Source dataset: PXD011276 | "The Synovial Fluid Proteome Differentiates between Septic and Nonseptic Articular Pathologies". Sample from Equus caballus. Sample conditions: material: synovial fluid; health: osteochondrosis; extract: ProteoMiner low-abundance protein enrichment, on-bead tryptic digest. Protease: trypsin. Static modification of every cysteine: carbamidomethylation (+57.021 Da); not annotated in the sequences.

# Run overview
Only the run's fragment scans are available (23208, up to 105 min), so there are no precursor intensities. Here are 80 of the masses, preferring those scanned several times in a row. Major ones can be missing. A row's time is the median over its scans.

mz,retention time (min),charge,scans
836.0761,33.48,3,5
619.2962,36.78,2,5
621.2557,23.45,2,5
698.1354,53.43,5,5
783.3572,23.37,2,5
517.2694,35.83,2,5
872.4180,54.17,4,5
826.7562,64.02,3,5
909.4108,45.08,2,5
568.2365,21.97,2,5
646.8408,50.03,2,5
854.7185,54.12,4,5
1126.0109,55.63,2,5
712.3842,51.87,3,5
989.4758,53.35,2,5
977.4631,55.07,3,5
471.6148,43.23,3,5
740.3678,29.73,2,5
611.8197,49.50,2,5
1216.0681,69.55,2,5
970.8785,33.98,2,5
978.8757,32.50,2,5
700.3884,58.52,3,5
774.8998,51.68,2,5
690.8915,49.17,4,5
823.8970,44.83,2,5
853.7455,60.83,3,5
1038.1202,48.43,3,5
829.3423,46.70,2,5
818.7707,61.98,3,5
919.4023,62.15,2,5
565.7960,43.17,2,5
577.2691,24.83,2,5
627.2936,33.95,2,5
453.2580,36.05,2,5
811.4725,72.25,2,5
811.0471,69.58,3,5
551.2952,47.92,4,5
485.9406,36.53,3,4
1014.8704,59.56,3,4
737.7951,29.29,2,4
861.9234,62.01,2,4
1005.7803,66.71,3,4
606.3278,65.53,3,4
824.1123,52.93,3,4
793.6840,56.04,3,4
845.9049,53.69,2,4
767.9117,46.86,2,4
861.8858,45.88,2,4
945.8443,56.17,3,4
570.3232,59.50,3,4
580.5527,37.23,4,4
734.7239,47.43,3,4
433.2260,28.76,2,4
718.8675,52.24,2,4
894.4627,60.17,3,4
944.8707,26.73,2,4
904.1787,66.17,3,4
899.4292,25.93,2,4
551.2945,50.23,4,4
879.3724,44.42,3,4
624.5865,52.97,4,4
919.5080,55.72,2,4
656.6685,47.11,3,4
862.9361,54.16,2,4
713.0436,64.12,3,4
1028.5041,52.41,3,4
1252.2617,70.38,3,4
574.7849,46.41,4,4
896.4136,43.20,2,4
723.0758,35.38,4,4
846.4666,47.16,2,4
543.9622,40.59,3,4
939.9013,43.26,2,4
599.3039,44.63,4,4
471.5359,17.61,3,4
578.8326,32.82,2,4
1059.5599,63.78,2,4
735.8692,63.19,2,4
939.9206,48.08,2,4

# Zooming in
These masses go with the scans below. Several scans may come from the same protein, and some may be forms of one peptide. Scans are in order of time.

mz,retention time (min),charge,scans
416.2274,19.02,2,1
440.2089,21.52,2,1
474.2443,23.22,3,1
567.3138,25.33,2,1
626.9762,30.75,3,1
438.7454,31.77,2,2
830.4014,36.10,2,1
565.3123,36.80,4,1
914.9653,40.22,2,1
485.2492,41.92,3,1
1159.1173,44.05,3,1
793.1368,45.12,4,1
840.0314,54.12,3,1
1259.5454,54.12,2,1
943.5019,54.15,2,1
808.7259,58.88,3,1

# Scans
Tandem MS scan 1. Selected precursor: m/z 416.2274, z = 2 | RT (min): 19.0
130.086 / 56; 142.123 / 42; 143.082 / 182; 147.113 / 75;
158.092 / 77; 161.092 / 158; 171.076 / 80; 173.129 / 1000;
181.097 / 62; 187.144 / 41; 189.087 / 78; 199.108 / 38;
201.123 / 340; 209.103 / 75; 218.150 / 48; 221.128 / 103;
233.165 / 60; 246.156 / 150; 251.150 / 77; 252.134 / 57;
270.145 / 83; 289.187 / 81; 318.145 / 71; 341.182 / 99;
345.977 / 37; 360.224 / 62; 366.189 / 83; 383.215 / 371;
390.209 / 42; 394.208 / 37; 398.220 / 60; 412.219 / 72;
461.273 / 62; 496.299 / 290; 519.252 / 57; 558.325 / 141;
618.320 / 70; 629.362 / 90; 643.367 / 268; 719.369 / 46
Peptide call: STFLHAR
Posterior probability: 0.98
Other candidates: -
Protein: Complement component C8 beta chain (C8B, A0A3Q2LBD1)
Peak labels:
- 246.156: y2+
- 383.215: y3+
- 496.299: y4+
- 643.367: y5+
- 189.087: b2+
- 158.092: y1-NH3+
- 366.189: y3-NH3+
- 171.076: b2-H2O+
- 318.145: b3-H2O+
- 161.092: a2+
- 398.220: internal FLH
Further peaks fit a co-eluting peptide: SLAPTAAAK (2+, m/z 415.24): y1+ 147.113, b2+ 201.123, y2+ 218.150, y3+ 289.187, y4+ 360.224, y5+ 461.273, y6+ 558.325, y7+ 629.362

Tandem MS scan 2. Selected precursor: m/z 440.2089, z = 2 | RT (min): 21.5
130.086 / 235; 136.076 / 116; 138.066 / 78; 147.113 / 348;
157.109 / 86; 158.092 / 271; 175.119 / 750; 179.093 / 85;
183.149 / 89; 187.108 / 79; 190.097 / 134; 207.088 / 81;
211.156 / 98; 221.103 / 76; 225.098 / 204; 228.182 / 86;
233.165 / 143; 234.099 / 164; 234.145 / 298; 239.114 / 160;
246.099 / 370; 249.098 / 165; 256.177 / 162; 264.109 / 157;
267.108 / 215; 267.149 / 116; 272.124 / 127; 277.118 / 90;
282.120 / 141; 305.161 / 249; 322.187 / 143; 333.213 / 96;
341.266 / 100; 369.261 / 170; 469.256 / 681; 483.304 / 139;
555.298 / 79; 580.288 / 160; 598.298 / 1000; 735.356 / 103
Peptide call: GSHEFFR
Posterior probability: 0.99
Other candidates: -
Protein: Alpha-2-macroglobulin (A2M, F6RI47)
Peak labels:
- 175.119: y1+
- 322.187: y2+
- 469.256: y3+
- 598.298: y4+
- 735.356: y5+
- 282.120: b3+
- 157.109: y1-H2O+
- 158.092: y1-NH3+
- 305.161: y2-NH3+
- 580.288: y4-H2O+
- 264.109: b3-H2O+
- 207.088: internal SH-H2O
- 225.098: internal SH
- 239.114: internal HE-CO
- 249.098: internal HE-H2O
- 267.108: internal HE
- 277.118: internal EF

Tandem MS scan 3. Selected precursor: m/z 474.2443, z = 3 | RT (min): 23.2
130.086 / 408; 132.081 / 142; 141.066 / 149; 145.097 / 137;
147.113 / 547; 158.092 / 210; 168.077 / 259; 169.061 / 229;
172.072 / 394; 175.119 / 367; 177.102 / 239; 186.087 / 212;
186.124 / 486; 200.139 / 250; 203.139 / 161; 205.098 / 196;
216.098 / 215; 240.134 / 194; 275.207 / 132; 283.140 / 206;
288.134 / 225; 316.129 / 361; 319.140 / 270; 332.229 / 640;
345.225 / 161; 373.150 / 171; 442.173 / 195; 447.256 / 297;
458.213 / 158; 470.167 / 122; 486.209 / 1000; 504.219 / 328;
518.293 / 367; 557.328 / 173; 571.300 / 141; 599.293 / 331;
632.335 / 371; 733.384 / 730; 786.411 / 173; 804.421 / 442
Peptide call: QGFGNIATNADGKK
Posterior probability: 0.99
Other candidates: -
Protein: Fibrinogen beta chain (FGB, F6PH38)
Peak labels:
- 147.113: y1+
- 275.207: y2+
- 332.229: y3+
- 447.256: y4+
- 518.293: y5+
- 632.335: y6+
- 733.384: y7+
- 804.421: y8+
- 186.087: b2+
- 504.219: b5+
- 130.086: y1-NH3+
- 786.411: y8-H2O+
- 168.077: b2-H2O+
- 169.061: b2-NH3+
- 316.129: b3-NH3+
- 373.150: b4-NH3+
- 486.209: b5-H2O+
- 599.293: b6-H2O+
- 158.092: a2+
- 172.072: internal GN
- 177.102: internal GF-CO
- 186.124: internal GK
- 205.098: internal GF
- 216.098: internal TN
- 319.140: internal FGN

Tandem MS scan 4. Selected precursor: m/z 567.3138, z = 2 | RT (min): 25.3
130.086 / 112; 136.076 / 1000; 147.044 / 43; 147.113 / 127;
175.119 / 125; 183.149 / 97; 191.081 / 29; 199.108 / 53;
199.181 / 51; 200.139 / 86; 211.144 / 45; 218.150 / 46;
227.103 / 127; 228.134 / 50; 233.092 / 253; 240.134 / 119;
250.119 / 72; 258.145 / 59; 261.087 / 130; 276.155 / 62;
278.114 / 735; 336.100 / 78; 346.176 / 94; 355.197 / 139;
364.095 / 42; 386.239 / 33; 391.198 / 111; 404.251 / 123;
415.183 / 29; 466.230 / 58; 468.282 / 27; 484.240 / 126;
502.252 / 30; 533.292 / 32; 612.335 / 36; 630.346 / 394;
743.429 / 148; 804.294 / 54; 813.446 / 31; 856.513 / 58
Peptide call: YNILPEKEK
Posterior probability: 0.99
Other candidates: -
Protein: Alpha-2-macroglobulin (A2M, F6RI47)
Peak labels:
- 147.113: y1+
- 276.155: y2+
- 404.251: y3+
- 533.292: y4+
- 630.346: y5+
- 743.429: y6+
- 856.513: y7+
- 278.114: b2+
- 391.198: b3+
- 130.086: y1-NH3+
- 258.145: y2-H2O+
- 386.239: y3-H2O+
- 612.335: y5-H2O+
- 261.087: b2-NH3+
- 250.119: a2+
- 183.149: internal LP-CO
- 199.108: internal PE-CO
- 200.139: internal NI-CO
- 211.144: internal LP
- 227.103: internal PE
- 228.134: internal NI
- 355.197: internal PEK
- 468.282: internal LPEK
- 484.240: internal PEKE
- 136.076: Imm-Y

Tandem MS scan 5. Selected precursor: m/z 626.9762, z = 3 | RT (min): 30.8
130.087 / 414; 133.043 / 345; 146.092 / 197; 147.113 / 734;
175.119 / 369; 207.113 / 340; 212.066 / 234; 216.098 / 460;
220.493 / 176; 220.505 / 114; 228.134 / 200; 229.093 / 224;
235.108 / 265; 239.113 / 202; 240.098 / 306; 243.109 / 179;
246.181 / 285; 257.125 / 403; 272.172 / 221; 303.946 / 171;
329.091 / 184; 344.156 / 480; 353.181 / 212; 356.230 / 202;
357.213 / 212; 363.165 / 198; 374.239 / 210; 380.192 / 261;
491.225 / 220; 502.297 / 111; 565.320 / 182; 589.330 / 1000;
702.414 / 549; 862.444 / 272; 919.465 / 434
Peptide call: FSQQLNNQGCLSQQVK
Posterior probability: 0.99
Other candidates: -
Protein: Alpha-2-macroglobulin (A2M, F6RI47)
Peak labels:
- 147.113: y1+
- 246.181: y2+
- 374.239: y3+
- 502.297: y4+
- 589.330: y5+
- 702.414: y6+
- 862.444: y7+
- 919.465: y8+
- 235.108: b2+
- 363.165: b3+
- 491.225: b4+
- 130.087: y1-NH3+
- 356.230: y3-H2O+
- 357.213: y3-NH3+
- 207.113: a2+
- 216.098: internal SQ
- 228.134: internal LN
- 229.093: internal NN
- 243.109: internal NQ
- 257.125: internal QQ
- 344.156: internal SQQ
- 133.043: Imm-C(cam)

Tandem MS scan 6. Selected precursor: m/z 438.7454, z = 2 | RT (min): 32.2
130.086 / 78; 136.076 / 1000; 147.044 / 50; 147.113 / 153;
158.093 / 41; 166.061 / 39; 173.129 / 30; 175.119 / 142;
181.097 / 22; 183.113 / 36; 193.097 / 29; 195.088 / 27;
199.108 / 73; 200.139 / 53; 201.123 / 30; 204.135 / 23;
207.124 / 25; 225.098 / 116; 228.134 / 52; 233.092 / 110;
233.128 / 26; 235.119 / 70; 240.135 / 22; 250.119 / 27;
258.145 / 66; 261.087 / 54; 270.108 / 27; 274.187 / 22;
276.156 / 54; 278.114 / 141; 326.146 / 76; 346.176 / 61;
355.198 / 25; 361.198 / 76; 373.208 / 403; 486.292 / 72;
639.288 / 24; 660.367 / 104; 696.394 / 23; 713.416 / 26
Peptide call: YNILPEK
Posterior probability: 0.50
Other candidates: YNLLPEK 0.50
The sequence fits with Ile and with Leu.
Protein: Alpha-2-macroglobulin (A2M, F6RI47)
Peak labels, assuming the first:
- 147.113: y1+
- 276.156: y2+
- 373.208: y3+
- 486.292: y4+
- 713.416: y6+
- 278.114: b2+
- 130.086: y1-NH3+
- 258.145: y2-H2O+
- 355.198: y3-H2O+
- 696.394: y6-NH3+
- 261.087: b2-NH3+
- 250.119: a2+
- 200.139: internal NI-CO
- 228.134: internal NI
- 136.076: Imm-Y

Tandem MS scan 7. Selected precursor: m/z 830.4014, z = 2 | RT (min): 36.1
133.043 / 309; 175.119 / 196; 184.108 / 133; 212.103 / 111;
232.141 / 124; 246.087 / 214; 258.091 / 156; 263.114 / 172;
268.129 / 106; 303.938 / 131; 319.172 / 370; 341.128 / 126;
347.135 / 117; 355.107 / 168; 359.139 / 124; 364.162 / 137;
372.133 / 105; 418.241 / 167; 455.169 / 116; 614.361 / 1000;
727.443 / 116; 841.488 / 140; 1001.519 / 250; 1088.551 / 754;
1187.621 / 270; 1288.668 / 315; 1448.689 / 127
Peptide call: NPCTVSCNIPVVSGR
Posterior probability: 0.99
Other candidates: -
Protein: Fibrinogen beta chain (FGB, F6PH38)
Peak labels:
- 175.119: y1+
- 232.141: y2+
- 319.172: y3+
- 418.241: y4+
- 614.361: y6+
- 727.443: y7+
- 841.488: y8+
- 1001.519: y9+
- 1088.551: y10+
- 1187.621: y11+
- 1288.668: y12+
- 1448.689: y13+
- 212.103: b2+
- 372.133: b3+
- 355.107: b3-NH3+
- 455.169: b4-H2O+
- 184.108: a2+
- 258.091: internal PC
- 341.128: internal PCT-H2O
- 359.139: internal PCT
- 133.043: Imm-C(cam)

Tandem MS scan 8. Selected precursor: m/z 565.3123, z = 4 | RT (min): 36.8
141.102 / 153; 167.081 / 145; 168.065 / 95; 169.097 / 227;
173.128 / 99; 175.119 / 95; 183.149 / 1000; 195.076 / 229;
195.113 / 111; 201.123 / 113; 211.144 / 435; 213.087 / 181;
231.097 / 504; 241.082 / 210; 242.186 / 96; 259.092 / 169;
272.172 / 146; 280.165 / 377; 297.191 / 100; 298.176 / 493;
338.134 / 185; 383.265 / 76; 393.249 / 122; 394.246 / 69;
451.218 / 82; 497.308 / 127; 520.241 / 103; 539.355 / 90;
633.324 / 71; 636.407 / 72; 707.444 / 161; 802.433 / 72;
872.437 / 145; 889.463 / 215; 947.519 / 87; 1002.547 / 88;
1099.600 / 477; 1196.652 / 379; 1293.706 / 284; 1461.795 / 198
Peptide call: EEPLSLKPAPPPISGPGYRPR
Posterior probability: 0.99
Other candidates: -
Protein: Fibrinogen beta chain (FGB, F6PH38)
Peak labels:
- 175.119: y1+
- 272.172: y2+
- 802.433: y7+
- 889.463: y8+
- 1002.547: y9+
- 1099.600: y10+
- 1196.652: y11+
- 1293.706: y12+
- 1461.795: y14+
- 259.092: b2+
- 872.437: y8-NH3+
- 241.082: b2-H2O+
- 338.134: b3-H2O+
- 451.218: b4-H2O+
- 947.519: b9-H2O+
- 231.097: a2+
- 141.102: internal PA-CO
- 169.097: internal PA
- 173.128: internal LS-CO
- 183.149: internal PL-CO
- 195.113: internal PP
- 201.123: internal LS
- 211.144: internal PL
- 242.186: internal LK
- 280.165: internal PLS-H2O
- 297.191: internal KPA
- 298.176: internal PLS
- 394.246: internal KPAP
- 539.355: internal PLSLK
- 636.407: internal PLSLKP

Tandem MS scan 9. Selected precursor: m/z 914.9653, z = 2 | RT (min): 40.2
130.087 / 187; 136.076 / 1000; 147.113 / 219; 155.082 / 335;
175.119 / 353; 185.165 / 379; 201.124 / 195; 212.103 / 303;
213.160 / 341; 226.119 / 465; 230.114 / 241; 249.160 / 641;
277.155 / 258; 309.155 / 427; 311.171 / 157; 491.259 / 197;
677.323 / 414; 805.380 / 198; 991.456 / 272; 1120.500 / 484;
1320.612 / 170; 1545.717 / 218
Peptide call: LVAPGATVEWQGESGATR
Posterior probability: 0.99
Other candidates: -
Protein: ADAM metallopeptidase with thrombospondin type 1 motif 2 (ADAMTS2, A0A9L0T9G9)
Peak labels:
- 175.119: y1+
- 491.259: y5+
- 677.323: y7+
- 805.380: y8+
- 991.456: y9+
- 1120.500: y10+
- 1320.612: y12+
- 1545.717: y15+
- 213.160: b2+
- 185.165: a2+
- 155.082: internal PG
- 201.124: internal TV
- 212.103: internal GAT-H2O
- 226.119: internal APG
- 230.114: internal GAT

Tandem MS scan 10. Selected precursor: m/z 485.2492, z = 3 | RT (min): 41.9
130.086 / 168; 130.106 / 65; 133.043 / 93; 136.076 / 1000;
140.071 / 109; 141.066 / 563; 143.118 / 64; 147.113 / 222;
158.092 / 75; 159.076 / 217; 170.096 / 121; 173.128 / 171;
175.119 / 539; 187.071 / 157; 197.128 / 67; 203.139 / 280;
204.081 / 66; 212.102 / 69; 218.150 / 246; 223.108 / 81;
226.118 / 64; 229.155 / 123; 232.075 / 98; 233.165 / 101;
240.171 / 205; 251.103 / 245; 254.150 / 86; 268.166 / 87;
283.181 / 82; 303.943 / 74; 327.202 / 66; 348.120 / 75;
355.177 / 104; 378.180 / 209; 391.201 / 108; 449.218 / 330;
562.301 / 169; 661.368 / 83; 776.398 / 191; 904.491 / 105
Peptide call: ADYSLKDVLACAK
Posterior probability: 0.99
Other candidates: -
Protein: Complement component C8 beta chain (C8B, A0A3Q2LBD1)
Peak labels:
- 147.113: y1+
- 218.150: y2+
- 378.180: y3+
- 449.218: y4+
- 562.301: y5+
- 661.368: y6+
- 776.398: y7+
- 904.491: y8+
- 187.071: b2+
- 130.086: y1-NH3+
- 159.076: a2+
- 204.081: internal AC-CO
- 223.108: internal YS-CO
- 232.075: internal AC
- 251.103: internal YS
- 133.043: Imm-C(cam)
- 136.076: Imm-Y

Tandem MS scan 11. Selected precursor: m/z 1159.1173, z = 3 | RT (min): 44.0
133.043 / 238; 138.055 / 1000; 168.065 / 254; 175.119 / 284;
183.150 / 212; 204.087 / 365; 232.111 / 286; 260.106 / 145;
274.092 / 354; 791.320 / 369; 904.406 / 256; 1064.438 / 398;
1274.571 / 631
Peptide call: CVDGQCVCQDGFAGEDCNEPLCLNNCNNR
Posterior probability: 0.60
Other candidates: something else 0.40
Protein: Tenascin (TNC, A0A3Q2HD92), if the peptide is right
Peak labels:
- 175.119: y1+
- 791.320: y6+
- 904.406: y7+
- 1064.438: y8+
- 1274.571: y10+
- 260.106: b2+
- 133.043: a1+
- 232.111: a2+

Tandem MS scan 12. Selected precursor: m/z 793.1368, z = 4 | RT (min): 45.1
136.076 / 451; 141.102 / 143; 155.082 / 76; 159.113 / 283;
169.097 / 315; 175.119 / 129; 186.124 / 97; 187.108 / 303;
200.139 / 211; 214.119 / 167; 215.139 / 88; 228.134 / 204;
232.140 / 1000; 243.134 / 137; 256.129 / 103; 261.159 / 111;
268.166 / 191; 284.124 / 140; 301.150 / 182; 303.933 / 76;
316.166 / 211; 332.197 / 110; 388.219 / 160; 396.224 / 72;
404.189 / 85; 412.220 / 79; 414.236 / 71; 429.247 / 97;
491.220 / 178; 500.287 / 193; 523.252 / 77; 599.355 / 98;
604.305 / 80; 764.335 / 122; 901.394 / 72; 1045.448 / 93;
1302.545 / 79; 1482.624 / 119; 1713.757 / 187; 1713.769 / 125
Peptide call: VSVNLEESPAFLAVPGEKEQGSHCISGN(deam)GR
Posterior probability: 0.90
Other candidates: -
Protein: Alpha-2-macroglobulin (A2M, F6RI47)
Peak labels:
- 175.119: y1+
- 232.140: y2+
- 404.189: y4+
- 491.220: y5+
- 604.305: y6+
- 764.335: y7+
- 901.394: y8+
- 1045.448: y10+
- 1302.545: y12+
- 1713.757: y16+
- 187.108: b2+
- 169.097: b2-H2O+
- 268.166: b3-H2O+
- 159.113: a2+
- 155.082: internal PG
- 186.124: internal VN-CO
- 200.139: internal NL-CO
- 214.119: internal VN
- 215.139: internal LE-CO
- 228.134: internal NL
- 243.134: internal LE
- 256.129: internal SPA
- 261.159: internal FL
- 284.124: internal PGE
- 301.150: internal SVN
- 316.166: internal PAF
- 332.197: internal AFL
- 412.220: internal PGEK
- 414.236: internal SVNL
- 429.247: internal PAFL
- 500.287: internal PAFLA
- 599.355: internal PAFLAV

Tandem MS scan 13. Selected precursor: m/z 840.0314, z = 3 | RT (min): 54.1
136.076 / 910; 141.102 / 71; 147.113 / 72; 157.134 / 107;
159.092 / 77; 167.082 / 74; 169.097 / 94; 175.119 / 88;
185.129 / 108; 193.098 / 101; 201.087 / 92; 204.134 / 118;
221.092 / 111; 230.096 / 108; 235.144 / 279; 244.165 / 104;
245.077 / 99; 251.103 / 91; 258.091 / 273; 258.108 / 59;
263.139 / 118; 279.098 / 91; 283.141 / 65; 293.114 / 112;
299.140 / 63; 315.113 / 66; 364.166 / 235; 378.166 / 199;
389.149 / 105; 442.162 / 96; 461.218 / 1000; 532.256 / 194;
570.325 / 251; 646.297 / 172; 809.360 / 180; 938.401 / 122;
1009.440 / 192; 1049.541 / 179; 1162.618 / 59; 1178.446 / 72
Peptide call: VYDYYETDEFAIAEYNAPCGK
Posterior probability: 0.99
Other candidates: -
Protein: Alpha-2-macroglobulin (A2M, F6RI47)
Peak labels:
- 147.113: y1+
- 204.134: y2+
- 364.166: y3+
- 461.218: y4+
- 532.256: y5+
- 646.297: y6+
- 809.360: y7+
- 938.401: y8+
- 1009.440: y9+
- 263.139: b2+
- 378.166: b3+
- 1178.446: b9+
- 235.144: a2+
- 141.102: internal AP-CO
- 157.134: internal AI-CO
- 169.097: internal AP
- 185.129: internal AI
- 201.087: internal AE
- 230.096: internal PC-CO
- 245.077: internal DE
- 251.103: internal YD-CO
- 258.091: internal PC
- 279.098: internal YD
- 283.141: internal NAP
- 293.114: internal YE
- 315.113: internal PCG
- 442.162: internal YDY
- 136.076: Imm-Y

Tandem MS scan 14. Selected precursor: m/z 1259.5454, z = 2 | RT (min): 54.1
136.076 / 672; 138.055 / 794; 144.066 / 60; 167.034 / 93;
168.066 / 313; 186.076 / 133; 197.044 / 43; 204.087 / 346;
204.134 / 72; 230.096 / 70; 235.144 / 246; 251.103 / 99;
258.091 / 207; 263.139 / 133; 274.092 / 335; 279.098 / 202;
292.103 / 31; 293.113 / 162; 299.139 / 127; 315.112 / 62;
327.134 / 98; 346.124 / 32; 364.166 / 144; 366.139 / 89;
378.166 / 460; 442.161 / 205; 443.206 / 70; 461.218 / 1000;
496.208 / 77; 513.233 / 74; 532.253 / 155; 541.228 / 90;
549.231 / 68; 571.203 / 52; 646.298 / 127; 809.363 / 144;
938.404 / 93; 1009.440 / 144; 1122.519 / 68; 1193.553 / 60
The same neutral mass as scan 13, at another charge and at about the same time. The peaks in common include scan 13's y2+, y3+, y4+, y5+, y6+, y7+, y8+ and y9+.
Peptide call: VYDYYETDEFAIAEYNAPCGK
Posterior probability: 0.99
Other candidates: -
Protein: Alpha-2-macroglobulin (A2M, F6RI47)
Peak labels:
- 204.134: y2+
- 364.166: y3+
- 461.218: y4+
- 532.253: y5+
- 646.298: y6+
- 809.363: y7+
- 938.404: y8+
- 1009.440: y9+
- 1122.519: y10+
- 1193.553: y11+
- 263.139: b2+
- 378.166: b3+
- 541.228: b4+
- 443.206: y4-H2O+
- 235.144: a2+
- 513.233: a4+
- 230.096: internal PC-CO
- 251.103: internal YD-CO
- 258.091: internal PC
- 279.098: internal YD
- 293.113: internal YE
- 299.139: internal YY-CO
- 315.112: internal PCG
- 327.134: internal YY
- 346.124: internal ETD
- 442.161: internal YDY
- 571.203: internal DYYE
- 136.076: Imm-Y

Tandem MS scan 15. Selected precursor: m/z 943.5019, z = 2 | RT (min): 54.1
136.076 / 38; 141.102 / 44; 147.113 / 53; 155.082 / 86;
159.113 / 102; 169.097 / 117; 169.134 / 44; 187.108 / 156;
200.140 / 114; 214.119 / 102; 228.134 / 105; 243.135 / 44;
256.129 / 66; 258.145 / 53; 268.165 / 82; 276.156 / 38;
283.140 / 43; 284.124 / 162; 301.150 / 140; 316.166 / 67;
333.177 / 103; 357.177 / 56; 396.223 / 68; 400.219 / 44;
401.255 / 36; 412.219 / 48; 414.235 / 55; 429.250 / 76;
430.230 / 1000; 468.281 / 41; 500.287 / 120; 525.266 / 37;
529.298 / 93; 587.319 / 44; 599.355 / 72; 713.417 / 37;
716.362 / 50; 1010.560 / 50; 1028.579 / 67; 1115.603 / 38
Peptide call: VSVNLEESPAFLAVPGEK
Posterior probability: 0.95
Other candidates: -
Protein: Alpha-2-macroglobulin (A2M, F6RI47)
Peak labels:
- 147.113: y1+
- 276.156: y2+
- 333.177: y3+
- 430.230: y4+
- 529.298: y5+
- 713.417: y7+
- 1028.579: y10+
- 1115.603: y11+
- 187.108: b2+
- 400.219: b4+
- 258.145: y2-H2O+
- 412.219: y4-H2O+
- 1010.560: y10-H2O+
- 169.097: b2-H2O+
- 268.165: b3-H2O+
- 159.113: a2+
- 155.082: internal PG
- 200.140: internal NL-CO
- 214.119: internal VN
- 228.134: internal NL
- 243.135: internal LE
- 256.129: internal SPA
- 283.140: internal SVN-H2O
- 284.124: internal PGE
- 301.150: internal SVN
- 316.166: internal PAF
- 357.177: internal NLE
- 414.235: internal SVNL
- 429.250: internal PAFL
- 500.287: internal PAFLA
- 599.355: internal PAFLAV

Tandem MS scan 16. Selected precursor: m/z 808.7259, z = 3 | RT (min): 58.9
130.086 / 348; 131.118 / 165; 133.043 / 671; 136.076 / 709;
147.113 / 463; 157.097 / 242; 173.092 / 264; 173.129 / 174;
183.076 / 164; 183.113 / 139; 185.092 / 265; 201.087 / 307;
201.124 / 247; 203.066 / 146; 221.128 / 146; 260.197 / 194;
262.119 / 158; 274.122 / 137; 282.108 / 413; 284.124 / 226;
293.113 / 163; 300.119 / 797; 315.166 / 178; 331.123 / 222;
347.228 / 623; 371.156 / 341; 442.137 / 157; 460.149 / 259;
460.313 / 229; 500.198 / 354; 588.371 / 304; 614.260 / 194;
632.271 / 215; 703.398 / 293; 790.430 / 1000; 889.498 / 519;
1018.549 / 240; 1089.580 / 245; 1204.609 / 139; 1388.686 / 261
Peptide call: EATFNSLLCPSDAEVSDQLSLK
Posterior probability: 0.99
Other candidates: -
Protein: Alpha-2-macroglobulin (A2M, F6RI47)
Peak labels:
- 147.113: y1+
- 260.197: y2+
- 347.228: y3+
- 460.313: y4+
- 588.371: y5+
- 703.398: y6+
- 790.430: y7+
- 889.498: y8+
- 1018.549: y9+
- 1089.580: y10+
- 1204.609: y11+
- 1388.686: y13+
- 201.087: b2+
- 130.086: y1-NH3+
- 183.076: b2-H2O+
- 284.124: b3-H2O+
- 632.271: b6-H2O+
- 173.092: a2+
- 157.097: internal PS-CO
- 173.129: internal SL-CO
- 183.113: internal SL-H2O
- 185.092: internal PS
- 201.124: internal SL
- 203.066: internal SD
- 262.119: internal FN
- 274.122: internal LC
- 282.108: internal PSD-H2O
- 300.119: internal PSD
- 315.166: internal NSL
- 331.123: internal SDQ
- 371.156: internal PSDA
- 460.149: internal CPSD
- 500.198: internal PSDAE
- 133.043: Imm-C(cam)

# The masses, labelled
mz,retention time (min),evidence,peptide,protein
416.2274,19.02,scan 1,STFLHAR,C8B
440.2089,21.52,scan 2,GSHEFFR,A2M
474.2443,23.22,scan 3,QGFGNIATNADGKK,FGB
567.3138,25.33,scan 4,YNILPEKEK,A2M
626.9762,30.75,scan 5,FSQQLNNQGCLSQQVK,A2M
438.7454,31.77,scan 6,YNILPEK (I or L uncertain),A2M
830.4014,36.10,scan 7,NPCTVSCNIPVVSGR,FGB
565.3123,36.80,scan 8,EEPLSLKPAPPPISGPGYRPR,FGB
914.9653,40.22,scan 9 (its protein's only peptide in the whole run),LVAPGATVEWQGESGATR,ADAMTS2 (rests on one peptide)
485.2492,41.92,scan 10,ADYSLKDVLACAK,C8B
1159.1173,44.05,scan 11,CVDGQCVCQDGFAGEDCNEPLCLNNCNNR (uncertain),"TNC, if the peptide is right"
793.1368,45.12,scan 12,VSVNLEESPAFLAVPGEKEQGSHCISGN(deam)GR,A2M
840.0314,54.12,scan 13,VYDYYETDEFAIAEYNAPCGK,A2M
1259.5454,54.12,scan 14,VYDYYETDEFAIAEYNAPCGK,A2M
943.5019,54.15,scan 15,VSVNLEESPAFLAVPGEK,A2M
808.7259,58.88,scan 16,EATFNSLLCPSDAEVSDQLSLK,A2M

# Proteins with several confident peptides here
- Scans 1 and 10: 2 peptides of Complement component C8 beta chain (C8B, A0A3Q2LBD1). These scans cover residues 290-296 and 368-380 of its 590 residues.
- Scans 2, 4, 5, 6, 12, 13, 14, 15 and 16: 8 peptides of Alpha-2-macroglobulin (A2M, F6RI47). These scans cover residues 290-305, 716-722, 827-856, 916-937, 1332-1340 and 1451-1471 of its 1476 residues.
- Scans 3, 7 and 8: 3 peptides of Fibrinogen beta chain (FGB, F6PH38). These scans cover residues 58-78, 229-243 and 305-318 of its 495 residues.